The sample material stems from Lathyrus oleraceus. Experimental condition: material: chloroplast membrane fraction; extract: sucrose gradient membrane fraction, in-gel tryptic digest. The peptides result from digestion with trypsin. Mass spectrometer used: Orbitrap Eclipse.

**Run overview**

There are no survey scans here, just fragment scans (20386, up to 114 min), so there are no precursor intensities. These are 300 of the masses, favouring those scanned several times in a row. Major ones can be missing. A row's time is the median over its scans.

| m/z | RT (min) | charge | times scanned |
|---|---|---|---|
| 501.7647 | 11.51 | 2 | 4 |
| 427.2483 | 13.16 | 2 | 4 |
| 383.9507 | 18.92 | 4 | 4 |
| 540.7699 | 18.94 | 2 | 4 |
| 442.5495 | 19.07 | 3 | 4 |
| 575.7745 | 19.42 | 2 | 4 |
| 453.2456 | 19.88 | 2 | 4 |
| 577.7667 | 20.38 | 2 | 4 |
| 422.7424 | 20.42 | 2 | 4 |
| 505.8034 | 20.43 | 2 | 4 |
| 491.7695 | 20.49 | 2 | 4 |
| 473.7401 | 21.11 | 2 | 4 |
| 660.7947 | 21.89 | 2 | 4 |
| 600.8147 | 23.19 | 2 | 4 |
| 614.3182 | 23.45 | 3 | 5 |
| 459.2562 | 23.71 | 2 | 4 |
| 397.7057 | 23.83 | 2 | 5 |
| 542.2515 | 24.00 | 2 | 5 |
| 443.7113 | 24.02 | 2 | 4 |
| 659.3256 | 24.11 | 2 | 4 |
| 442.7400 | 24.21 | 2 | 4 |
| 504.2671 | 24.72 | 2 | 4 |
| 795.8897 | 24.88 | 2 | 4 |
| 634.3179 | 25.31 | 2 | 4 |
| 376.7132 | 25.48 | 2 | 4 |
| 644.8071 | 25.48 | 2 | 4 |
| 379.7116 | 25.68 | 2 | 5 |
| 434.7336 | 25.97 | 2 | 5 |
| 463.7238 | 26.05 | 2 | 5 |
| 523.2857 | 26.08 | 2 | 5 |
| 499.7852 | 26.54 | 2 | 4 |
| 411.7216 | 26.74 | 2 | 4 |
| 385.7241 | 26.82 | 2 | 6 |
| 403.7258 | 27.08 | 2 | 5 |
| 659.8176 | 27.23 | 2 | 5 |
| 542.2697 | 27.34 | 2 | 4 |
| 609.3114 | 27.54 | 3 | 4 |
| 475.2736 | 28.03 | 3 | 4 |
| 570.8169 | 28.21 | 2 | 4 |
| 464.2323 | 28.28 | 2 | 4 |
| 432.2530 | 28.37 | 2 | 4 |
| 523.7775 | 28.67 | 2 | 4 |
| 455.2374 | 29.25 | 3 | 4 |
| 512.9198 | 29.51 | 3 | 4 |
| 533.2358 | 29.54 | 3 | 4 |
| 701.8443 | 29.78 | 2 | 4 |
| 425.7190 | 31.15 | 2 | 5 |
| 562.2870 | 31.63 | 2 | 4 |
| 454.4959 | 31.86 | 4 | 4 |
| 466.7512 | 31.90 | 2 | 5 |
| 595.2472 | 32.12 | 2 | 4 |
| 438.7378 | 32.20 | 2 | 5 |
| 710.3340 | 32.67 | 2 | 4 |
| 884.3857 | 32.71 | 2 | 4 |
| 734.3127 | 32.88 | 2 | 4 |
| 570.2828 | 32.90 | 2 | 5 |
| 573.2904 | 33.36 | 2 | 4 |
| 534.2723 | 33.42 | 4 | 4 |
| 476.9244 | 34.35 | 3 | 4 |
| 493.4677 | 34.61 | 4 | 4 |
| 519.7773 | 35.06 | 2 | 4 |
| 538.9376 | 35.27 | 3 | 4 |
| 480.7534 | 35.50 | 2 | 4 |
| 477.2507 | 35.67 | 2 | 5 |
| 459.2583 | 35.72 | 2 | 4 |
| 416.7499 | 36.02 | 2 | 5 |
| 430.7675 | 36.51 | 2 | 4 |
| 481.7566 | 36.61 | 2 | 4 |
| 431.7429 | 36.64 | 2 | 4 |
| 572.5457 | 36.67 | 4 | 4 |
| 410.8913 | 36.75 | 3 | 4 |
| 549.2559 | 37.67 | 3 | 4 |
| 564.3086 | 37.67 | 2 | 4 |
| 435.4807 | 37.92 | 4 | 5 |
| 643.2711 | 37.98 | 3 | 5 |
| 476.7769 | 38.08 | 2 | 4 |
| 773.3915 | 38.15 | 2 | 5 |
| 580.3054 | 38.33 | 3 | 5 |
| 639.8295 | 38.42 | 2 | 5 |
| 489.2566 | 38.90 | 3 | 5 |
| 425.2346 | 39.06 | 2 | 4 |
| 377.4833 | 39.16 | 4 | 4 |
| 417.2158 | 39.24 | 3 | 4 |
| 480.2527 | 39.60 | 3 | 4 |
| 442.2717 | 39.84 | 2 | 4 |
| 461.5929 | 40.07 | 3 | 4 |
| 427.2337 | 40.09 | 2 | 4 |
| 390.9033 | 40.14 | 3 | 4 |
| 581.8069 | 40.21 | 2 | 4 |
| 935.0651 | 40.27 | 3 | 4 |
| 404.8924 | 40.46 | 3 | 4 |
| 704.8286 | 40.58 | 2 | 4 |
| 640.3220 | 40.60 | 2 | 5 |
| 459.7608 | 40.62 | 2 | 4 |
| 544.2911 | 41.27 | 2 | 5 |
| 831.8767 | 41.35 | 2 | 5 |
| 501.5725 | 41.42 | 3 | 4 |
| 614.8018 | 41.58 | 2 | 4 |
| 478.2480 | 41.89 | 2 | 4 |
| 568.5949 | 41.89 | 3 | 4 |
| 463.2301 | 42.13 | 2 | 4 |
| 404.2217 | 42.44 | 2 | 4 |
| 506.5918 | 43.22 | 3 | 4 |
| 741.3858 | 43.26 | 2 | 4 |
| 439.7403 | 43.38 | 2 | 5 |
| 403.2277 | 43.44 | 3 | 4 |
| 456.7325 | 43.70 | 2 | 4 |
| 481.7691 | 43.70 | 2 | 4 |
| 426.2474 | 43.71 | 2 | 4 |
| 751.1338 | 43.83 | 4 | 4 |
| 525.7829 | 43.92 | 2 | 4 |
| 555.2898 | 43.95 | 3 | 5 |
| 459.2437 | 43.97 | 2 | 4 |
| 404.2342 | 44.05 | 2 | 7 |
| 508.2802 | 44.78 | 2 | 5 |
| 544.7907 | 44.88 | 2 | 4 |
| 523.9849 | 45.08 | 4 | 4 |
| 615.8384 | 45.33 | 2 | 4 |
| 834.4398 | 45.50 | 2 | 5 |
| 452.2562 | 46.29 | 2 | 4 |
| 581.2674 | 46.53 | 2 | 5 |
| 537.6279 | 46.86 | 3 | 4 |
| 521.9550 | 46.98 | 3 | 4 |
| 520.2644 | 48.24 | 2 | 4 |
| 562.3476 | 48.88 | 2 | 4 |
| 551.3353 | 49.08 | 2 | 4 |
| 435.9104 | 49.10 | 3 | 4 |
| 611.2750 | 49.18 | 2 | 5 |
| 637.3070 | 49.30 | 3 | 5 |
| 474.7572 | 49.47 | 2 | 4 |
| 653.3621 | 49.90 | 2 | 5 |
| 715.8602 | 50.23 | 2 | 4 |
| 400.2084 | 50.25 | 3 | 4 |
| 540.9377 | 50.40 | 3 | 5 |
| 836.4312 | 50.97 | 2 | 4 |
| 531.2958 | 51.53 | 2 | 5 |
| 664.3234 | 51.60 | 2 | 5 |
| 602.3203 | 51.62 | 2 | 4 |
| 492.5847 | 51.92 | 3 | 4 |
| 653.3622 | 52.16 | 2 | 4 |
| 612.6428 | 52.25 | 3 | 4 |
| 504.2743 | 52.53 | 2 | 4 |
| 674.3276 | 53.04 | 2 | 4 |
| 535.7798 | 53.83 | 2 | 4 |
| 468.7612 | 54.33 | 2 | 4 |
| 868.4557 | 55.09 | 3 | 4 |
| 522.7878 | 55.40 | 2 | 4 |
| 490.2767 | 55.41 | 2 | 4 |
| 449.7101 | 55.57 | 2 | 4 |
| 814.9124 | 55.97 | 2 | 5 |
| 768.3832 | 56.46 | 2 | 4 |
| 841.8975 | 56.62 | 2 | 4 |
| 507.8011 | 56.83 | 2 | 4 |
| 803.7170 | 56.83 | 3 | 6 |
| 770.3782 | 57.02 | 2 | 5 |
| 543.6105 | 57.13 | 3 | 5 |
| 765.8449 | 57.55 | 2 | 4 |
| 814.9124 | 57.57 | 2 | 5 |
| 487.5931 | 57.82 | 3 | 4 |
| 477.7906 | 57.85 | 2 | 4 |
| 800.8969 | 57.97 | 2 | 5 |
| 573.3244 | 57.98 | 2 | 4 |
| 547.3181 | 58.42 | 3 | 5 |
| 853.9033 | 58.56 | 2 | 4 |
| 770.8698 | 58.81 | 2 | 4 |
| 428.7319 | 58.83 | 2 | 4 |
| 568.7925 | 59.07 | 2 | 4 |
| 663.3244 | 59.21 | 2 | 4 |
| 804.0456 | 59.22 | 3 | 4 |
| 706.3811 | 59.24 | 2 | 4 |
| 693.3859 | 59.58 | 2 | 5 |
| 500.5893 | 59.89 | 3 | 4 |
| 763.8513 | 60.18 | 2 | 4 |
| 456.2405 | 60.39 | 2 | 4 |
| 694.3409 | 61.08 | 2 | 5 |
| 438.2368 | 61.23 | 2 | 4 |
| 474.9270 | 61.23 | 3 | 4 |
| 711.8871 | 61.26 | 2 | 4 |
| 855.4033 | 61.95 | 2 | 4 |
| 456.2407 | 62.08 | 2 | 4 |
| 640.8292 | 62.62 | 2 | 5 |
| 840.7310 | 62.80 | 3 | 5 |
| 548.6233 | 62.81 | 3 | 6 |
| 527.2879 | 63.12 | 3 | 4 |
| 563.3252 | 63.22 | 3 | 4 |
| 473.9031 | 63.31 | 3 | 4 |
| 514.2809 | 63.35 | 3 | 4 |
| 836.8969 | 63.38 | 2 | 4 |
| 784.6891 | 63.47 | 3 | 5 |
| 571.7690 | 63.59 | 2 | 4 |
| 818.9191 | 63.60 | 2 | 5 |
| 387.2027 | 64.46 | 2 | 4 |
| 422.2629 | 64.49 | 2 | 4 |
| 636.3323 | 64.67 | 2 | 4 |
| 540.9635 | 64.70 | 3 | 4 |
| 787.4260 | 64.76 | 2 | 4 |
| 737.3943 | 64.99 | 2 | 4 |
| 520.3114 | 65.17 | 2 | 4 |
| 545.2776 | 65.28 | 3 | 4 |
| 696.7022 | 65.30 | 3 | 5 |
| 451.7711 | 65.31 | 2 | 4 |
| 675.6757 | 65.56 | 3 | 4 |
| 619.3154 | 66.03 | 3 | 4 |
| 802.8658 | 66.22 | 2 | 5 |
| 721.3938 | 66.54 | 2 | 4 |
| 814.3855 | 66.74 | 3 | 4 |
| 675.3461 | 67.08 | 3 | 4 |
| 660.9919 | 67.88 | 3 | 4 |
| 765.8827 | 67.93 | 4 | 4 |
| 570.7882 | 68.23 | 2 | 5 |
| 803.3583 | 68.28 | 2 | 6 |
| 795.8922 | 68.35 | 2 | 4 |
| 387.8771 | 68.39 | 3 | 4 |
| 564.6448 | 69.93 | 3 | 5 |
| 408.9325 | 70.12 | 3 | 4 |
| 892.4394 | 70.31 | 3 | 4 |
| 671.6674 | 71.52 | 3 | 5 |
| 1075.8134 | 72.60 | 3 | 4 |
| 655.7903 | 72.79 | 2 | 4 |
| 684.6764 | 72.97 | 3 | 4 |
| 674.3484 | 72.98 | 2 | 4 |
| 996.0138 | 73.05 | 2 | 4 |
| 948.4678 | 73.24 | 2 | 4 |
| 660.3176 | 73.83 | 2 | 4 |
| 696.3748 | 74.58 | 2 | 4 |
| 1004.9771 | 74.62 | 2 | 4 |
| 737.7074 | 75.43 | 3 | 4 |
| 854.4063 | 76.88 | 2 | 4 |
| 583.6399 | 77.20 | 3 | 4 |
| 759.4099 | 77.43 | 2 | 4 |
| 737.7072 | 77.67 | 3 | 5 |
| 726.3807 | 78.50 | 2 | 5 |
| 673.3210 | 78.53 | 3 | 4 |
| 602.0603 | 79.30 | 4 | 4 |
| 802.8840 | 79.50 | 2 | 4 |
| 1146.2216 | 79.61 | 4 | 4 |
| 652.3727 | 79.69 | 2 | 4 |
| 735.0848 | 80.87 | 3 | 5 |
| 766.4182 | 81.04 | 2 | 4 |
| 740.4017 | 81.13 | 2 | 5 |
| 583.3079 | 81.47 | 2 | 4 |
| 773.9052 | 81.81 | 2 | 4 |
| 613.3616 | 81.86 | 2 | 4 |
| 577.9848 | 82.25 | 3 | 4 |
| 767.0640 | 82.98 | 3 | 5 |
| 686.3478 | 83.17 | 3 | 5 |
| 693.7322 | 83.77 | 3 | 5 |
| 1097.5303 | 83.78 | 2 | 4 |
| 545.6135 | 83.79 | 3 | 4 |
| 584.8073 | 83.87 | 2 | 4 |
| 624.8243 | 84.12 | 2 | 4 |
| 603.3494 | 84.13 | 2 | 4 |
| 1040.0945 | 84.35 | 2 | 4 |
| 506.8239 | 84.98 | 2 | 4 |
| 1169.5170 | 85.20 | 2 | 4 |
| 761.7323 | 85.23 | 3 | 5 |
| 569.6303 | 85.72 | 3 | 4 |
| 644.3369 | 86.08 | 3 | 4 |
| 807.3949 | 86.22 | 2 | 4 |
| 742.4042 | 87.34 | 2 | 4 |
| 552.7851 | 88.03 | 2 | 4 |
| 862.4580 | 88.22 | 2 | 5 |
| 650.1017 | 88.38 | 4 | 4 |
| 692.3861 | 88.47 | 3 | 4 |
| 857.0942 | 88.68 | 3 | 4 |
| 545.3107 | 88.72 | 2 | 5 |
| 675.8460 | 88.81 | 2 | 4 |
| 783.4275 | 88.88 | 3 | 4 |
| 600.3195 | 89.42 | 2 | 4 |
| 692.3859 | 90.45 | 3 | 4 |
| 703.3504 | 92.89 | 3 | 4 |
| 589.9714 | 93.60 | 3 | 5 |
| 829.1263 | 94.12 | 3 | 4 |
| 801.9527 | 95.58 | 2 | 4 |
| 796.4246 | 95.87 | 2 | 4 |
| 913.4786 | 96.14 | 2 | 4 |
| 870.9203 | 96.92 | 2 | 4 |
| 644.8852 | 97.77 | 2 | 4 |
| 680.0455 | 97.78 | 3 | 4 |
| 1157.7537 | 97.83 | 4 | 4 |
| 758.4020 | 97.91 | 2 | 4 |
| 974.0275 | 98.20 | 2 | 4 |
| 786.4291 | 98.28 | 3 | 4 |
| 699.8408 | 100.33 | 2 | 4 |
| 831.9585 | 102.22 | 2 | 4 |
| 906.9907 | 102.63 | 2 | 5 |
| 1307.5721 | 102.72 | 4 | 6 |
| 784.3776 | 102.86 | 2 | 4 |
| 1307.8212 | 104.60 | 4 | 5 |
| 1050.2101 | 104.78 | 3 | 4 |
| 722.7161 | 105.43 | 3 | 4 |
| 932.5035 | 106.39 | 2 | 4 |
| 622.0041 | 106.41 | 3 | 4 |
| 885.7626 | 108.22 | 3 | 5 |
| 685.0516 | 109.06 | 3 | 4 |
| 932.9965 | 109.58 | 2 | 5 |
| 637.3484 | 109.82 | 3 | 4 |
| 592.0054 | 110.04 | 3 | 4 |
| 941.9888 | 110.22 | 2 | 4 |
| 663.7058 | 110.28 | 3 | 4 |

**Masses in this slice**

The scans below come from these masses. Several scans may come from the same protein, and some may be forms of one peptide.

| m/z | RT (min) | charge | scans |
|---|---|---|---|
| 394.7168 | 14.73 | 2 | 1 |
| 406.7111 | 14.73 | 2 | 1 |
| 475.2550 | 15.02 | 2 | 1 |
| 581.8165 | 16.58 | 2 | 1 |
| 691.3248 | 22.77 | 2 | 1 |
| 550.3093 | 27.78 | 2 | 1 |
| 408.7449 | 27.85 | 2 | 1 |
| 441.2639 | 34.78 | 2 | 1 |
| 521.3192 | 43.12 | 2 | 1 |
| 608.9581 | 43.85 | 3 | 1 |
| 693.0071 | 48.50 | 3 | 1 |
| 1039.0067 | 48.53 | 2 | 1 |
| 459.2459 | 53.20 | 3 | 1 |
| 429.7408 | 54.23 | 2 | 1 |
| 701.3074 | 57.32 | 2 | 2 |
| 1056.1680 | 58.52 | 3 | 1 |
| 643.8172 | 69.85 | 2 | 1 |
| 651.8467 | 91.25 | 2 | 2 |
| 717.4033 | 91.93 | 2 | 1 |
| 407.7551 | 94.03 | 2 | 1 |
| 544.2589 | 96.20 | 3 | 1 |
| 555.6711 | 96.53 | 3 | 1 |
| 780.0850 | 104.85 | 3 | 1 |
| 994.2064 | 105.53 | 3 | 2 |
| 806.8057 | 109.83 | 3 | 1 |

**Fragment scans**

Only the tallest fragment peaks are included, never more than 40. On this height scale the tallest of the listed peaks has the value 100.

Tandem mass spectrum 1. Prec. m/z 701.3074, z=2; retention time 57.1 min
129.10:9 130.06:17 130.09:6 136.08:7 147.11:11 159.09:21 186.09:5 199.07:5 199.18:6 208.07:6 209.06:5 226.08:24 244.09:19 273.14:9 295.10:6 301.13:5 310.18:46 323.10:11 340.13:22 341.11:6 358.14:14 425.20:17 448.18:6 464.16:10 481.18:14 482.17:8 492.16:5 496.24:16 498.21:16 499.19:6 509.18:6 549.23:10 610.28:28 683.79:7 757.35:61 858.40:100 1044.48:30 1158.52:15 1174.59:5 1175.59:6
Likeliest peptide: ENNWTFNADYK
Confidence: very high, 99%
Runners-up: none
Source protein: Outer envelope pore protein 21, chloroplastic (OEP21, Q9SM57)
Explained peaks: 147.11: y1 | 310.18: y2 | 425.20: y3 | 496.24: y4 | 610.28: y5 | 757.35: y6 | 858.40: y7 | 1044.48: y8 | 1158.52: y9 | 244.09: b2 | 358.14: b3 | 129.10: y1-H2O | 130.09: y1-NH3 | 226.08: b2-H2O | 340.13: b3-H2O | 341.11: b3-NH3 | 186.09: int NA | 448.18: int FNAD | 136.08: Y immonium | 159.09: W immonium

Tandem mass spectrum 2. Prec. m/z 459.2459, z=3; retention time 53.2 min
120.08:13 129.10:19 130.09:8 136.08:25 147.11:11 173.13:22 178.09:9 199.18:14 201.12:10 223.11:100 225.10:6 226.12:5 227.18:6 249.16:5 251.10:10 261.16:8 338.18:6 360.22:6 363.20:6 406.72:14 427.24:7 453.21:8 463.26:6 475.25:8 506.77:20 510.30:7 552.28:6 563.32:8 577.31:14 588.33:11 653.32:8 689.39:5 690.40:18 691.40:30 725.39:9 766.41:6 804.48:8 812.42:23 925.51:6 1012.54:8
Likeliest peptide: SYISISHLDVNK
Confidence: very high, 99%
Runners-up: none
Source protein: Uncharacterized protein (KIW84_051591, A0A9D4WMH7)
Explained peaks: 147.11: y1 | 261.16: y2 | 360.22: y3 | 475.25: y4 | 588.33: y5 | 725.39: y6 | 363.20: y6^2 | 812.42: y7 | 406.72: y7^2 | 925.51: y8 | 463.26: y8^2 | 1012.54: y9 | 506.77: y9^2 | 563.32: y10^2 | 251.10: b2 | 129.10: y1-H2O | 130.09: y1-NH3 | 223.11: a2 | 173.13: int IS-CO | 201.12: int IS | 225.10: int SH | 338.18: int ISH | 453.21: int SHLD | 136.08: Y immonium

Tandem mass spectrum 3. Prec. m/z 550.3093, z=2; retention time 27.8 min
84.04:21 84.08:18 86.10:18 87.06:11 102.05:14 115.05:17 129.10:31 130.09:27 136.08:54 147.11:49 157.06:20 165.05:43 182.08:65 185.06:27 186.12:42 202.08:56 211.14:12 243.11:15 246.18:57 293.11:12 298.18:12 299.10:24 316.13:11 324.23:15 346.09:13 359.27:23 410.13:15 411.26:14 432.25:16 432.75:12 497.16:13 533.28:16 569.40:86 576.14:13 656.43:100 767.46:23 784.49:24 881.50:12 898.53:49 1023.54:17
Likeliest peptide: SNNQSPLIVK
Confidence: very high, 99%
Runners-up: none
Source protein: Vacuolar protein sorting-associated protein 13 VPS13 adaptor binding domain-containing protein (KIW84_042736, A0A9D4XGB1)
Explained peaks: 147.11: y1 | 246.18: y2 | 359.27: y3 | 569.40: y5 | 656.43: y6 | 784.49: y7 | 898.53: y8 | 202.08: b2 | 316.13: b3 | 129.10: y1-H2O | 130.09: y1-NH3 | 767.46: y7-NH3 | 881.50: y8-NH3 | 185.06: b2-NH3 | 299.10: b3-NH3 | 211.14: int PL | 243.11: int NQ | 298.18: int SPL | 324.23: int PLI | 411.26: int SPLI | 84.04: Q-NH3 immonium | 84.08: K-NH3 immonium | 86.10: L/I immonium | 87.06: N immonium

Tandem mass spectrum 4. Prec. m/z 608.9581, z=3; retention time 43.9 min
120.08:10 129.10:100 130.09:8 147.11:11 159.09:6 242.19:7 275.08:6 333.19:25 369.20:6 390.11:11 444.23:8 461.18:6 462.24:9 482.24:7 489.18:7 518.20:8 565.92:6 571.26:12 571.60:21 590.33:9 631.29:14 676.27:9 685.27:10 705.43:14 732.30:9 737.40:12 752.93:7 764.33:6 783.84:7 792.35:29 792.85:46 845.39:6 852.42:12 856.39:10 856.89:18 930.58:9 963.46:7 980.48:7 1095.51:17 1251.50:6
Likeliest peptide: IKGGC[+57.0215]DVDQDFKEWK
Confidence: very high, 99%
Runners-up: none
Source protein: Outer envelope pore protein 21, chloroplastic (OEP21, Q9SM57)
Explained peaks: 147.11: y1 | 333.19: y2 | 462.24: y3 | 590.33: y4 | 737.40: y5 | 369.20: y5^2 | 852.42: y6 | 980.48: y7 | 1095.51: y8 | 792.35: y13^2 | 856.39: y14^2 | 571.26: y14^3 | 242.19: b2 | 631.29: b6 | 845.39: b8 | 129.10: y1-H2O | 130.09: y1-NH3 | 444.23: y3-H2O | 963.46: y7-NH3 | 482.24: y7-NH3^2 | 783.84: y13-NH3^2 | 275.08: int GGC[+57.0215] | 390.11: int GGC[+57.0215]D | 120.08: F immonium | 159.09: W immonium | 571.60: y14^3+i | 792.85: y13^2+i | 856.89: y14^2+i

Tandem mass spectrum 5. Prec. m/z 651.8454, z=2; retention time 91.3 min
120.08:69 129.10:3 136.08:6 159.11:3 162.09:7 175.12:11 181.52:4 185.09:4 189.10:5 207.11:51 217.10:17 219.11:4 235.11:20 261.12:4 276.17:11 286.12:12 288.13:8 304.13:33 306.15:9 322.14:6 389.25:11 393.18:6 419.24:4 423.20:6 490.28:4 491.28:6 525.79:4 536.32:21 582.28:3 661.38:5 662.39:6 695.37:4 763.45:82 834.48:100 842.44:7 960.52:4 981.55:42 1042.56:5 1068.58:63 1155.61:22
Likeliest peptide: FSSFALNFITR
Confidence: very high, 99%
Runners-up: none
Source protein: Transmembrane protein (KIW84_052098, A0A9D4WQU3)
Explained peaks: 175.12: y1 | 276.17: y2 | 389.25: y3 | 536.32: y4 | 763.45: y6 | 834.48: y7 | 981.55: y8 | 491.28: y8^2 | 1068.58: y9 | 1155.61: y10 | 235.11: b2 | 322.14: b3 | 525.79: y9-H2O^2 | 217.10: b2-H2O | 304.13: b3-H2O | 207.11: a2 | 219.11: int FA | 288.13: int SFA-H2O | 306.15: int SFA | 393.18: int SSFA | 120.08: F immonium

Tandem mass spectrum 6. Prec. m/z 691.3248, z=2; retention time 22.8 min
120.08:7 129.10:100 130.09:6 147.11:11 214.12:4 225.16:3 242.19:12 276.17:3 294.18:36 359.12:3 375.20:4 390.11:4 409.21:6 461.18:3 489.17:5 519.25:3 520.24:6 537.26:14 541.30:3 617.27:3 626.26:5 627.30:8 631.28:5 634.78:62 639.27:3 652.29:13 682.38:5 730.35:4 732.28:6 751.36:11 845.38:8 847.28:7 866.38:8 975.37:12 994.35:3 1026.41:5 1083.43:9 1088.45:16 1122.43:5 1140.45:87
Against scan 4, the neutral mass is about 443.22 Da lighter. The peaks in common include scan 4's b2, b6, b8 and y1. Shifted by that mass, divided by the ion's charge: that scan's y5 to 294.18 (y2 here), y6 to 409.21 (y3 here), y7 to 537.26 (y4 here), y8 to 652.29 (y5 here), y14^2 to 634.78 (y11^2 here).
Likeliest peptide: IKGGC[+57.0215]DVDQDFK
Confidence: very high, 99%
Runners-up: none
Source protein: Outer envelope pore protein 21, chloroplastic (OEP21, Q9SM57)
Explained peaks: 147.11: y1 | 294.18: y2 | 409.21: y3 | 537.26: y4 | 652.29: y5 | 751.36: y6 | 866.38: y7 | 1026.41: y8 | 1083.43: y9 | 1140.45: y10 | 634.78: y11^2 | 242.19: b2 | 631.28: b6 | 730.35: b7 | 845.38: b8 | 1088.45: b10 | 129.10: y1-H2O | 130.09: y1-NH3 | 276.17: y2-H2O | 519.25: y4-H2O | 520.24: y4-NH3 | 1122.43: y10-H2O | 626.26: y11-NH3^2 | 225.16: b2-NH3 | 359.12: int DQD | 390.11: int GGC[+57.0215]D | 120.08: F immonium

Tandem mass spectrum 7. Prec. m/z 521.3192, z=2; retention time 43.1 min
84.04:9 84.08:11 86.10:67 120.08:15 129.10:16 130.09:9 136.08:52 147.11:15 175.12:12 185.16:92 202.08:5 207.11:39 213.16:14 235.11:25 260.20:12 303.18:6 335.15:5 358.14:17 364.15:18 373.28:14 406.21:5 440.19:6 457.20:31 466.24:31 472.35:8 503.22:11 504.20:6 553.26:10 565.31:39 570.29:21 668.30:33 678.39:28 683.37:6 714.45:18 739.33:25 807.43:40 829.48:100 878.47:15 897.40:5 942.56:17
Likeliest peptide: VIDNQVILK
Confidence: very high, 99%
Runners-up: none
Source protein: Vacuolar protein sorting-associated protein 13 VPS13 adaptor binding domain-containing protein (KIW84_042736, A0A9D4XGB1)
Explained peaks: 147.11: y1 | 260.20: y2 | 373.28: y3 | 472.35: y4 | 714.45: y6 | 829.48: y7 | 942.56: y8 | 213.16: b2 | 570.29: b5 | 129.10: y1-H2O | 130.09: y1-NH3 | 553.26: b5-NH3 | 185.16: a2 | 358.14: int DNQ | 457.20: int DNQV | 84.04: Q-NH3 immonium | 84.08: K-NH3 immonium | 86.10: L/I immonium
Apparently also in the isolation window: SGGTAFWC[+57.0215]R, charge 2, m/z 521.23; its peaks: 175.12: y1 | 202.08: b3 | 335.15: y2 | 668.30: y4 | 739.33: y5 | 897.40: y7

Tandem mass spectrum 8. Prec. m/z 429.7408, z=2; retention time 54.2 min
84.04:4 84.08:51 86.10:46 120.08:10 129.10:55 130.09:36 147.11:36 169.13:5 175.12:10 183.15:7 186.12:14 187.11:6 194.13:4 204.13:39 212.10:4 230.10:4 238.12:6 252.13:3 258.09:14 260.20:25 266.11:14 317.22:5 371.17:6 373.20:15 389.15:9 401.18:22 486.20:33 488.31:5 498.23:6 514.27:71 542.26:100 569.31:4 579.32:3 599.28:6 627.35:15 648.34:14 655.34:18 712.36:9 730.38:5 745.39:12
Likeliest peptide: LPC[+57.0215]IDIK
Confidence: low, 50%
Runners-up: IPC[+57.0215]EVLK [low, 45%]
More than one sequence is compatible with the scan.
Source protein: Vacuolar protein sorting-associated protein 13 VPS13 adaptor binding domain-containing protein (KIW84_042736, A0A9D4XGB1), if the peptide is right
Explained peaks (top candidate): 147.11: y1 | 260.20: y2 | 488.31: y4 | 648.34: y5 | 745.39: y6 | 373.20: y6^2 | 371.17: b3 | 599.28: b5 | 712.36: b6 | 129.10: y1-H2O | 130.09: y1-NH3 | 183.15: a2 | 389.15: int C[+57.0215]ID | 486.20: int PC[+57.0215]ID | 84.08: K-NH3 immonium | 86.10: L/I immonium

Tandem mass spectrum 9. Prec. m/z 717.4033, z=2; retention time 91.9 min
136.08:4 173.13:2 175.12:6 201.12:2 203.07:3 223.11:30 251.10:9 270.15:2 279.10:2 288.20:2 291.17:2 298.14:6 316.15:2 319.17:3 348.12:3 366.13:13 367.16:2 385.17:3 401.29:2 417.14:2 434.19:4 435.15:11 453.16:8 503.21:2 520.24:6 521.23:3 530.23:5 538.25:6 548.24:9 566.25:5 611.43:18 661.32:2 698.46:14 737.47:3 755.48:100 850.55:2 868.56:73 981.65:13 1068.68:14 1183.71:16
Likeliest peptide: SYDSLLGSPILLR
Confidence: very high, 99%
Runners-up: none
Source protein: Uncharacterized protein (KIW84_051591, A0A9D4WMH7)
Explained peaks: 175.12: y1 | 288.20: y2 | 401.29: y3 | 611.43: y5 | 698.46: y6 | 755.48: y7 | 868.56: y8 | 981.65: y9 | 1068.68: y10 | 1183.71: y11 | 251.10: b2 | 366.13: b3 | 453.16: b4 | 566.25: b5 | 737.47: y7-H2O | 850.55: y8-H2O | 348.12: b3-H2O | 435.15: b4-H2O | 548.24: b5-H2O | 661.32: b6-H2O | 223.11: a2 | 538.25: a5 | 173.13: int SL-CO | 201.12: int SL | 203.07: int DS | 279.10: int YD | 298.14: int DSL-H2O | 316.15: int DSL | 136.08: Y immonium

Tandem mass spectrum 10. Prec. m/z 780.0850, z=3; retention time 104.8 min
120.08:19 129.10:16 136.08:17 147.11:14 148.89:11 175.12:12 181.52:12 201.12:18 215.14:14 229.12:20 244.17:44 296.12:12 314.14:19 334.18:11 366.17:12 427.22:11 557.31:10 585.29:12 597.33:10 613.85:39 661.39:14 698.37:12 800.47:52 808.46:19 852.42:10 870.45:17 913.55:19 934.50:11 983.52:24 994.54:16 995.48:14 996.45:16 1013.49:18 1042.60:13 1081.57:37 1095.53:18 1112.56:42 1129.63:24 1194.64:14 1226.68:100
Likeliest peptide: VELENLNSNVPSELGLC[+57.0215]LLPK
Confidence: very high, 99%
Runners-up: none
Source protein: Vacuolar protein sorting-associated protein 13 VPS13 adaptor binding domain-containing protein (KIW84_042736, A0A9D4XGB1)
Explained peaks: 147.11: y1 | 244.17: y2 | 800.47: y7 | 913.55: y8 | 1042.60: y9 | 1129.63: y10 | 1226.68: y11 | 613.85: y11^2 | 934.50: y17^2 | 229.12: b2 | 585.29: b5 | 698.37: b6 | 1013.49: b9 | 1112.56: b10 | 129.10: y1-H2O | 995.48: b9-H2O | 1095.53: b10-NH3 | 201.12: a2 | 296.12: int PSE-H2O | 314.14: int PSE | 427.22: int PSEL | 597.33: int PSELGL

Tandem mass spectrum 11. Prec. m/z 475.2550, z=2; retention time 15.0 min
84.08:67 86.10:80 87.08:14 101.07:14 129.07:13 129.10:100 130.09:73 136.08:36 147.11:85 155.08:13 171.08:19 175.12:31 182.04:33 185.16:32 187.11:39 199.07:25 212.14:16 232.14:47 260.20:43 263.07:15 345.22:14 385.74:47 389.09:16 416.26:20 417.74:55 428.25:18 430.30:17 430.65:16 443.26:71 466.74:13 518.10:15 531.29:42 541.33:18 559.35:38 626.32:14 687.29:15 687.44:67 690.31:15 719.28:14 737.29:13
Likeliest peptide: DM[+15.9949]KEGIIK
Confidence: very high, 99%
Runners-up: none
Source protein: Transmembrane protein (KIW84_052098, A0A9D4WQU3)
Explained peaks: 147.11: y1 | 260.20: y2 | 430.30: y4 | 559.35: y5 | 687.44: y6 | 417.74: y7^2 | 263.07: b2 | 690.31: b6 | 129.10: y1-H2O | 130.09: y1-NH3 | 541.33: y5-H2O | 385.74: y7-CH4SO^2 | 199.07: b2-CH4SO | 626.32: b6-CH4SO | 443.26: parent-CH4SO^2 | 466.74: parent-NH3^2 | 428.25: int KEGI | 84.08: K-NH3 immonium | 86.10: L/I immonium

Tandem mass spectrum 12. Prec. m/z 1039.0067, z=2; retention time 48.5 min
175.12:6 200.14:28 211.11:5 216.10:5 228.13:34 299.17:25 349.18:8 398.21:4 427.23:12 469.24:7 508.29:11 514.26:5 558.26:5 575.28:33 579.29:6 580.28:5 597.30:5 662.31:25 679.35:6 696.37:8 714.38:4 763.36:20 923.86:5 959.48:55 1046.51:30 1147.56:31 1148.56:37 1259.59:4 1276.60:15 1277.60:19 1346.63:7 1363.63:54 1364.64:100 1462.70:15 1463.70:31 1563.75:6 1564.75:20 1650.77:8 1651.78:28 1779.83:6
Likeliest peptide: NLAQSTVSETSPVTSPESSR
Confidence: very high, 99%
Runners-up: none
Source protein: Uncharacterized protein (KIW84_051591, A0A9D4WMH7)
Explained peaks: 175.12: y1 | 349.18: y3 | 575.28: y5 | 662.31: y6 | 763.36: y7 | 959.48: y9 | 1046.51: y10 | 1147.56: y11 | 1276.60: y12 | 1363.63: y13 | 1462.70: y14 | 1563.75: y15 | 1650.77: y16 | 228.13: b2 | 299.17: b3 | 427.23: b4 | 514.26: b5 | 714.38: b7 | 558.26: y5-NH3 | 211.11: b2-NH3 | 597.30: b6-H2O | 696.37: b7-H2O | 200.14: a2 | 216.10: int QS | 1148.56: y11+i | 1277.60: y12+i

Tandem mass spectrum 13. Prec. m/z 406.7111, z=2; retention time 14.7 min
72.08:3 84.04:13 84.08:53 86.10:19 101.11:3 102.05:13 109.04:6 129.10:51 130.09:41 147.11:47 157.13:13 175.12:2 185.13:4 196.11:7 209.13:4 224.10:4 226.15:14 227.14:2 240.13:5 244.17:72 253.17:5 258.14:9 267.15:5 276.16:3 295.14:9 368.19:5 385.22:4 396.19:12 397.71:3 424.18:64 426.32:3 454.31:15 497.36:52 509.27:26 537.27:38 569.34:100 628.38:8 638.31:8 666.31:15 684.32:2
Likeliest peptide: not identified

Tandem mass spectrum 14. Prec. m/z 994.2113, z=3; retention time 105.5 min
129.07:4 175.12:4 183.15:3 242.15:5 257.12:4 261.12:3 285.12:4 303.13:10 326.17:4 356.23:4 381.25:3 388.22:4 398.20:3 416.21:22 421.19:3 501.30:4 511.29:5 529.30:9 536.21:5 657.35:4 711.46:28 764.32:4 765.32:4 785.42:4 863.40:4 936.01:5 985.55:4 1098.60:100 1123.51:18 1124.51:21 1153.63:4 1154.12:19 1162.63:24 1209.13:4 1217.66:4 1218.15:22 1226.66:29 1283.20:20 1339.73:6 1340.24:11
Likeliest peptide: no peptide assigned

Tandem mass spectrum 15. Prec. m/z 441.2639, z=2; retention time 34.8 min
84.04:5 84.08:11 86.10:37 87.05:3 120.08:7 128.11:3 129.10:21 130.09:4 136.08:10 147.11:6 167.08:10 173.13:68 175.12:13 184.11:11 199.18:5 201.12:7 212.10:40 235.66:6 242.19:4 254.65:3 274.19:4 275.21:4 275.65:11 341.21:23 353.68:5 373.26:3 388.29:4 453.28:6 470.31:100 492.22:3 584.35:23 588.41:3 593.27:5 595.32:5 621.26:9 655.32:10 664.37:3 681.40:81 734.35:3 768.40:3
Likeliest peptide: SIPNPVVR
Confidence: very high, 99%
Runners-up: none
Source protein: Vacuolar protein sorting-associated protein 13 VPS13 adaptor binding domain-containing protein (KIW84_042736, A0A9D4XGB1)
Explained peaks: 175.12: y1 | 274.19: y2 | 373.26: y3 | 470.31: y4 | 235.66: y4^2 | 584.35: y5 | 681.40: y6 | 341.21: y6^2 | 201.12: b2 | 453.28: y4-NH3 | 664.37: y6-NH3 | 173.13: a2 | 184.11: int PN-CO | 212.10: int PN | 86.10: L/I immonium | 87.05: N immonium
Apparently also in the isolation window: GYRDELTVLKK, charge 3, m/z 441.25; its peaks: 147.11: y1 | 275.21: y2 | 388.29: y3 | 492.22: b4 | 588.41: y5 | 621.26: b5 | 734.35: b6

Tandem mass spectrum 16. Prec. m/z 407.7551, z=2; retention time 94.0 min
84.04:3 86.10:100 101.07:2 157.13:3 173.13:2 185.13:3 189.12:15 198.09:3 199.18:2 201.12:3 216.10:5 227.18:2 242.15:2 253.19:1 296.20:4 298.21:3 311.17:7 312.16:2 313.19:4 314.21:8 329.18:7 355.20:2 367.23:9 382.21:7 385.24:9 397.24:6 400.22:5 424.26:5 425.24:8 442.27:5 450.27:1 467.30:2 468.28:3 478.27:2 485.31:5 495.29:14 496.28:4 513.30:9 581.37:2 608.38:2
Likeliest peptide: QSLLAIIG
Confidence: very high, 99%
Runners-up: none
Source protein: Plastidal glycolate/glycerate translocator 1 (KIW84_043311, A0A9D4XEV5)
Explained peaks: 189.12: y2 | 216.10: b2 | 329.18: b3 | 442.27: b4 | 513.30: b5 | 198.09: b2-H2O | 311.17: b3-H2O | 312.16: b3-NH3 | 424.26: b4-H2O | 425.24: b4-NH3 | 495.29: b5-H2O | 496.28: b5-NH3 | 608.38: b6-H2O | 101.07: a1 | 485.31: a5 | 157.13: int LA-CO | 173.13: int SL-CO | 185.13: int LA | 199.18: int LL-CO | 201.12: int SL | 227.18: int LL | 296.20: int SLL-H2O | 298.21: int LLA | 314.21: int SLL | 385.24: int SLLA | 84.04: Q-NH3 immonium | 86.10: L/I immonium

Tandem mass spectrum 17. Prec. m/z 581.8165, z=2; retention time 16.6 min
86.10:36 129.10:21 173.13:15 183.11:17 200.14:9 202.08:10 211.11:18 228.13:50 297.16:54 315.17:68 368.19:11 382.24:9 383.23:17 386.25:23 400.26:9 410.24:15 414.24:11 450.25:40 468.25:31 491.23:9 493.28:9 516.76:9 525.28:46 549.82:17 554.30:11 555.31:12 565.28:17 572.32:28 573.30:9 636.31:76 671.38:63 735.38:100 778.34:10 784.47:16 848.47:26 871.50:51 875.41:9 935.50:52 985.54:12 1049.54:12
Likeliest peptide: INSIVADM[+15.9949]RK
Confidence: very high, 99%
Runners-up: none
Source protein: Uncharacterized protein (KIW84_051591, A0A9D4WMH7)
Explained peaks: 450.25: y3 | 565.28: y4 | 636.31: y5 | 735.38: y6 | 368.19: y6^2 | 848.47: y7 | 935.50: y8 | 468.25: y8^2 | 1049.54: y9 | 525.28: y9^2 | 228.13: b2 | 315.17: b3 | 129.10: y1-H2O | 386.25: y3-CH4SO | 572.32: y5-CH4SO | 671.38: y6-CH4SO | 784.47: y7-CH4SO | 871.50: y8-CH4SO | 985.54: y9-CH4SO | 493.28: y9-CH4SO^2 | 516.76: y9-NH3^2 | 211.11: b2-NH3 | 297.16: b3-H2O | 410.24: b4-H2O | 200.14: a2 | 549.82: parent-CH4SO^2 | 573.30: parent-NH3^2 | 202.08: int NS | 414.24: int NSIV | 86.10: L/I immonium

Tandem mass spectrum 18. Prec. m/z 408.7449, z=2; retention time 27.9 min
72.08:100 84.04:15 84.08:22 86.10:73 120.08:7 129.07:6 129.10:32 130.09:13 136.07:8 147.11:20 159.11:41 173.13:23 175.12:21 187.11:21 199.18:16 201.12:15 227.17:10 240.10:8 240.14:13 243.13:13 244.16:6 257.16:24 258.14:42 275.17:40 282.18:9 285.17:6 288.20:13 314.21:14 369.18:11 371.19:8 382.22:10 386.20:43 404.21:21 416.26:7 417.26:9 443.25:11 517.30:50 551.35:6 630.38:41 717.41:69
Likeliest peptide: VSLLEQK
Confidence: very high, 99%
Runners-up: none
Source protein: Vacuolar protein sorting-associated protein 13 VPS13 adaptor binding domain-containing protein (KIW84_042736, A0A9D4XGB1)
Explained peaks: 147.11: y1 | 275.17: y2 | 404.21: y3 | 517.30: y4 | 630.38: y5 | 717.41: y6 | 187.11: b2 | 129.10: y1-H2O | 130.09: y1-NH3 | 257.16: y2-H2O | 258.14: y2-NH3 | 386.20: y3-H2O | 282.18: b3-H2O | 159.11: a2 | 173.13: int SL-CO | 199.18: int LL-CO | 201.12: int SL | 227.17: int LL | 243.13: int LE | 314.21: int SLL | 371.19: int LEQ | 443.25: int SLLE | 72.08: V immonium | 84.04: E-H2O immonium | 84.08: K-NH3 immonium | 86.10: L/I immonium

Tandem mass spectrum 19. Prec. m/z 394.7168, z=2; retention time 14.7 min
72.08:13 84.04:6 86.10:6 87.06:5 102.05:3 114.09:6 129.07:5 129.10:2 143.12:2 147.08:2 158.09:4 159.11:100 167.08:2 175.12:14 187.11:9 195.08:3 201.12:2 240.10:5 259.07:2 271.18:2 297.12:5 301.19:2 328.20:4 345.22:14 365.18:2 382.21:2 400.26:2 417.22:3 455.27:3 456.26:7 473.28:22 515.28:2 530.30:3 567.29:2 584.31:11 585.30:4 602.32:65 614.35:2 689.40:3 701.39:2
Likeliest peptide: SVEQGLR
Confidence: very high, 99%
Runners-up: none
Source protein: Transmembrane protein (KIW84_052098, A0A9D4WQU3)
Explained peaks: 175.12: y1 | 345.22: y3 | 473.28: y4 | 602.32: y5 | 187.11: b2 | 158.09: y1-NH3 | 271.18: y2-NH3 | 328.20: y3-NH3 | 455.27: y4-H2O | 456.26: y4-NH3 | 584.31: y5-H2O | 585.30: y5-NH3 | 159.11: a2 | 72.08: V immonium | 84.04: E-H2O immonium | 86.10: L/I immonium | 102.05: E immonium
Apparently also in the isolation window: SSVDVGPK, charge 2, m/z 394.71; its peaks: 301.19: y3 | 400.26: y4 | 515.28: y5 | 614.35: y6 | 701.39: y7

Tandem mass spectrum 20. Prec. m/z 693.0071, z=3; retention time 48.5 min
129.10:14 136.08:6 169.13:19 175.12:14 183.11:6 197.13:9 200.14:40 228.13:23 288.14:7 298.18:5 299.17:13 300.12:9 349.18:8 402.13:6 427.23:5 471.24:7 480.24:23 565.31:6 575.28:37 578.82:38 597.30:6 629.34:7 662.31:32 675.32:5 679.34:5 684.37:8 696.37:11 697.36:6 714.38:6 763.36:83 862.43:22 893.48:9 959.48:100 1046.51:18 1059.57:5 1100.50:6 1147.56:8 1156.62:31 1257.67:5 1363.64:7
Same neutral mass as scan 12, in a different charge state and at about the same time. Shared peaks include that scan's y3, y5, y6, y7, y9, y10, y11 and y13.
Likeliest peptide: NLAQSTVSETSPVTSPESSR
Confidence: very high, 99%
Runners-up: none
Source protein: Uncharacterized protein (KIW84_051591, A0A9D4WMH7)
Explained peaks: 175.12: y1 | 349.18: y3 | 575.28: y5 | 288.14: y5^2 | 662.31: y6 | 763.36: y7 | 862.43: y8 | 959.48: y9 | 480.24: y9^2 | 1046.51: y10 | 1147.56: y11 | 1363.64: y13 | 228.13: b2 | 299.17: b3 | 427.23: b4 | 714.38: b7 | 471.24: y9-H2O^2 | 597.30: b6-H2O | 696.37: b7-H2O | 697.36: b7-NH3 | 200.14: a2 | 169.13: int PV-CO | 197.13: int PV | 298.18: int PVT

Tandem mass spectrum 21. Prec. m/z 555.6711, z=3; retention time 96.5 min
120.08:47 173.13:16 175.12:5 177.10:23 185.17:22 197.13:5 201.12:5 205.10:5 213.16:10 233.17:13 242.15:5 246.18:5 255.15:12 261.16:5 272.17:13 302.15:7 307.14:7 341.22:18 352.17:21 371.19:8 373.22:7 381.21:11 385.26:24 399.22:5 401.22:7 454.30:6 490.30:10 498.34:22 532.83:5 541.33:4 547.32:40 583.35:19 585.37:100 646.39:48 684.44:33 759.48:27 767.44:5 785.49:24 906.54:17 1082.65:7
Likeliest peptide: LVQLEPSLTVSILPR
Confidence: very high, 99%
Runners-up: none
Source protein: Plastidal glycolate/glycerate translocator 1 (KIW84_043311, A0A9D4XEV5)
Explained peaks: 175.12: y1 | 272.17: y2 | 385.26: y3 | 498.34: y4 | 585.37: y5 | 684.44: y6 | 785.49: y7 | 1082.65: y10 | 213.16: b2 | 341.22: b3 | 454.30: b4 | 583.35: b5 | 255.15: y2-NH3 | 532.83: y10-H2O^2 | 185.17: a2 | 173.13: int SL-CO | 201.12: int SL | 242.15: int QL | 371.19: int QLE | 399.22: int PSLT

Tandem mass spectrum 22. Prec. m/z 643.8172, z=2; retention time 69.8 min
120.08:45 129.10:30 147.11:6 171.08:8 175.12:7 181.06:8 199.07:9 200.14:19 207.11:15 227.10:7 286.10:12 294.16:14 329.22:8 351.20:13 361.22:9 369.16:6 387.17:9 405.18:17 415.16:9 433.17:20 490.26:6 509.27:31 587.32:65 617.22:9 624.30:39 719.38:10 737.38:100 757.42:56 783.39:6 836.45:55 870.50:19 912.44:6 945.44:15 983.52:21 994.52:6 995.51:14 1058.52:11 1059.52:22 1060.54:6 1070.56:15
Likeliest peptide: ESSFVLDGTGFK
Confidence: very high, 99%
Runners-up: none
Source protein: Vacuolar protein sorting-associated protein 13 VPS13 adaptor binding domain-containing protein (KIW84_042736, A0A9D4XGB1)
Explained peaks: 147.11: y1 | 351.20: y3 | 509.27: y5 | 624.30: y6 | 737.38: y7 | 836.45: y8 | 983.52: y9 | 1070.56: y10 | 129.10: y1-H2O | 719.38: y7-H2O | 199.07: b2-H2O | 286.10: b3-H2O | 433.17: b4-H2O | 120.08: F immonium
Apparently also in the isolation window: KISPEM[+15.9949]QDLIGLPEVSR, charge 3, m/z 643.34; its peaks: 175.12: y1 | 329.22: b3 | 361.22: y3 | 490.26: y4 | 587.32: y5 | 757.42: y7 | 870.50: y8 | 945.44: b8 | 1058.52: b9

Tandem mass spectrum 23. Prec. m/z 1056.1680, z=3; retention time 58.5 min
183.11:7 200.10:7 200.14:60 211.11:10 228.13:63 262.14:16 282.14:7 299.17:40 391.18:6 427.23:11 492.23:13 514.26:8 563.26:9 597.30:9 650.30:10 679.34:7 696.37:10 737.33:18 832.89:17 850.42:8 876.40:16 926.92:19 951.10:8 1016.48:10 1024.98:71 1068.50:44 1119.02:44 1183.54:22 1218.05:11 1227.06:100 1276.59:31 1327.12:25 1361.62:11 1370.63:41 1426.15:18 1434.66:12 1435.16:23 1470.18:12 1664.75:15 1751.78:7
Compared with scan 20, the neutral mass is about 1089.48 Da heavier. The peaks in common include scan 20's b2, b3 and b4. Moved by the same mass, divided by the ion's charge: that scan's y5 to 1664.75 (y15 here), y5^2 to 832.89 (y15^2 here), y6 to 1751.78 (y16 here), y9^2 to 1024.98 (y19^2 here).
Likeliest peptide: NLAQSTVSETSPVTSPESSREEISSATEDK
Confidence: very high, 99%
Runners-up: none
Source protein: Uncharacterized protein (KIW84_051591, A0A9D4WMH7)
Explained peaks: 262.14: y2 | 391.18: y3 | 492.23: y4 | 563.26: y5 | 650.30: y6 | 737.33: y7 | 850.42: y8 | 1664.75: y15 | 832.89: y15^2 | 1751.78: y16 | 876.40: y16^2 | 926.92: y17^2 | 1024.98: y19^2 | 1068.50: y20^2 | 1119.02: y21^2 | 1183.54: y22^2 | 1227.06: y23^2 | 1276.59: y24^2 | 1327.12: y25^2 | 1370.63: y26^2 | 1434.66: y27^2 | 1470.18: y28^2 | 228.13: b2 | 299.17: b3 | 427.23: b4 | 514.26: b5 | 1016.48: y19-NH3^2 | 1218.05: y23-H2O^2 | 1361.62: y26-H2O^2 | 1426.15: y27-NH3^2 | 211.11: b2-NH3 | 282.14: b3-NH3 | 597.30: b6-H2O | 696.37: b7-H2O | 200.14: a2 | 200.10: int AQ | 1435.16: y27^2+i

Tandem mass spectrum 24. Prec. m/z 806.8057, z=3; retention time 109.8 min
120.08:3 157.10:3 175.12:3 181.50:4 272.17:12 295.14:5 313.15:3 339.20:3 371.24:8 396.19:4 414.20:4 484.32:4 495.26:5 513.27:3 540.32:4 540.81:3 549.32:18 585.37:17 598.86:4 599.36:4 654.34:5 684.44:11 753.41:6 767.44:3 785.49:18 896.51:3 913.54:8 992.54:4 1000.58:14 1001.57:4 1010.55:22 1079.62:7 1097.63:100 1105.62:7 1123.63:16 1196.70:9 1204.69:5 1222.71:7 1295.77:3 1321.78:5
Likeliest peptide: LGVSIGPSLGEIVVPSQTVTLVPR
Confidence: very high, 99%
Runners-up: none
Source protein: Vacuolar protein sorting-associated protein 13 VPS13 adaptor binding domain-containing protein (KIW84_042736, A0A9D4XGB1)
Explained peaks: 175.12: y1 | 272.17: y2 | 371.24: y3 | 484.32: y4 | 585.37: y5 | 684.44: y6 | 785.49: y7 | 913.54: y8 | 1000.58: y9 | 1097.63: y10 | 549.32: y10^2 | 1196.70: y11 | 598.86: y11^2 | 1295.77: y12 | 1010.55: b11 | 1123.63: b12 | 1222.71: b13 | 1321.78: b14 | 1079.62: y10-H2O | 540.32: y10-H2O^2 | 339.20: b4-H2O | 992.54: b11-H2O | 1105.62: b12-H2O | 1204.69: b13-H2O | 157.10: int GV | 295.14: int PSQ-H2O | 313.15: int PSQ | 414.20: int PSQT | 513.27: int PSQTV | 599.36: y11^2+i

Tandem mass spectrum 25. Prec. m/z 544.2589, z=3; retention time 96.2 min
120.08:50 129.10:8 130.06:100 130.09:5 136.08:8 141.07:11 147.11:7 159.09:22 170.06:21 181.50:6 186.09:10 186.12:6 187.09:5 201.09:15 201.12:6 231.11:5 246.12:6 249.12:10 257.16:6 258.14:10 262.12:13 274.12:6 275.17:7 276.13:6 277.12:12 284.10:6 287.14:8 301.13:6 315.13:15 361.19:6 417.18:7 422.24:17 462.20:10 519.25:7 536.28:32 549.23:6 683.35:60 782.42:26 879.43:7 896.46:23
Likeliest peptide: GGAEFSWNVFNFQK
Confidence: very high, 99%
Runners-up: none
Source protein: Outer envelope pore protein 21, chloroplastic (OEP21, Q9SM57)
Explained peaks: 147.11: y1 | 275.17: y2 | 422.24: y3 | 536.28: y4 | 683.35: y5 | 782.42: y6 | 896.46: y7 | 186.09: b3 | 315.13: b4 | 462.20: b5 | 549.23: b6 | 129.10: y1-H2O | 130.09: y1-NH3 | 257.16: y2-H2O | 258.14: y2-NH3 | 519.25: y4-NH3 | 879.43: y7-NH3 | 287.14: a4 | 201.09: int AE | 246.12: int SW-CO | 249.12: int EF-CO | 262.12: int FN | 274.12: int SW | 276.13: int FQ | 277.12: int EF | 301.13: int WN | 361.19: int NVF | 120.08: F immonium | 159.09: W immonium

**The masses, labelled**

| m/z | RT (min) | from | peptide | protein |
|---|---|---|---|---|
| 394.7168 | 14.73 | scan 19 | SVEQGLR | Transmembrane protein (A0A9D4WQU3) |
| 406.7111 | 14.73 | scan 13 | unlabelled | - |
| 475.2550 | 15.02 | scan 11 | DM[+15.9949]KEGIIK | Transmembrane protein (A0A9D4WQU3) |
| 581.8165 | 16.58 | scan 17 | INSIVADM[+15.9949]RK | Uncharacterized protein (A0A9D4WMH7) |
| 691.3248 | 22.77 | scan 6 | IKGGC[+57.0215]DVDQDFK | OEP21 |
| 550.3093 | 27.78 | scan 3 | SNNQSPLIVK | Vacuolar protein sorting-associated protein 13 VPS13 adaptor binding domain-containing protein (A0A9D4XGB1) |
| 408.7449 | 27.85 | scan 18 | VSLLEQK | Vacuolar protein sorting-associated protein 13 VPS13 adaptor binding domain-containing protein (A0A9D4XGB1) |
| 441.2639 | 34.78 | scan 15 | SIPNPVVR | Vacuolar protein sorting-associated protein 13 VPS13 adaptor binding domain-containing protein (A0A9D4XGB1) |
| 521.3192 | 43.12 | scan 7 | VIDNQVILK | Vacuolar protein sorting-associated protein 13 VPS13 adaptor binding domain-containing protein (A0A9D4XGB1) |
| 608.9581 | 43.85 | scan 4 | IKGGC[+57.0215]DVDQDFKEWK | OEP21 |
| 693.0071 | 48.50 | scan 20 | NLAQSTVSETSPVTSPESSR | Uncharacterized protein (A0A9D4WMH7) |
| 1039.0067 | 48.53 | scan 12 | NLAQSTVSETSPVTSPESSR | Uncharacterized protein (A0A9D4WMH7) |
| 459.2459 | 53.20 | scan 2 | SYISISHLDVNK | Uncharacterized protein (A0A9D4WMH7) |
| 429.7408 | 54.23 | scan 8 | LPC[+57.0215]IDIK (uncertain) | Vacuolar protein sorting-associated protein 13 VPS13 adaptor binding domain-containing protein (A0A9D4XGB1), if the peptide is right |
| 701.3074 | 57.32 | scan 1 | ENNWTFNADYK | OEP21 |
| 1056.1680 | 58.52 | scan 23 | NLAQSTVSETSPVTSPESSREEISSATEDK | Uncharacterized protein (A0A9D4WMH7) |
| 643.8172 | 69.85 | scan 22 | ESSFVLDGTGFK | Vacuolar protein sorting-associated protein 13 VPS13 adaptor binding domain-containing protein (A0A9D4XGB1) |
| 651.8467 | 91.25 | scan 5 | FSSFALNFITR | Transmembrane protein (A0A9D4WQU3) |
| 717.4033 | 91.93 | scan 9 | SYDSLLGSPILLR | Uncharacterized protein (A0A9D4WMH7) |
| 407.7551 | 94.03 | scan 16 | QSLLAIIG | Plastidal glycolate/glycerate translocator 1 (A0A9D4XEV5) |
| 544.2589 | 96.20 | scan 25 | GGAEFSWNVFNFQK | OEP21 |
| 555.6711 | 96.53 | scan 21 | LVQLEPSLTVSILPR | Plastidal glycolate/glycerate translocator 1 (A0A9D4XEV5) |
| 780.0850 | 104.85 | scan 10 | VELENLNSNVPSELGLC[+57.0215]LLPK | Vacuolar protein sorting-associated protein 13 VPS13 adaptor binding domain-containing protein (A0A9D4XGB1) |
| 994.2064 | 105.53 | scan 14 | unlabelled | - |
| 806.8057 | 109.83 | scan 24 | LGVSIGPSLGEIVVPSQTVTLVPR | Vacuolar protein sorting-associated protein 13 VPS13 adaptor binding domain-containing protein (A0A9D4XGB1) |

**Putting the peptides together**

- Scans 1, 4, 6 and 25: 4 peptides of Outer envelope pore protein 21, chloroplastic (OEP21, Q9SM57). These scans cover residues 105-119, 122-135 and 158-168 of its 177 residues.
- Scans 2, 9, 12, 17, 20 and 23: 5 peptides of Uncharacterized protein (KIW84_051591, A0A9D4WMH7). These scans cover residues 113-125, 374-395 and 590-619 of its 687 residues.
- Scans 3, 7, 10, 15, 18, 22 and 24: 7 peptides of Vacuolar protein sorting-associated protein 13 VPS13 adaptor binding domain-containing protein (KIW84_042736, A0A9D4XGB1). These scans cover residues 259-270, 1158-1167, 2127-2133, 2281-2301, 2354-2377, 3040-3048 and 3180-3187 of its 3204 residues. Scan 8 may belong here too.
- Scans 5, 11 and 19: 3 peptides of Transmembrane protein (KIW84_052098, A0A9D4WQU3). These scans cover residues 165-171, 207-214 and 228-238 of its 242 residues.
- Scans 16 and 21: 2 peptides of Plastidal glycolate/glycerate translocator 1 (KIW84_043311, A0A9D4XEV5). These scans cover residues 385-399 and 500-507 of its 507 residues.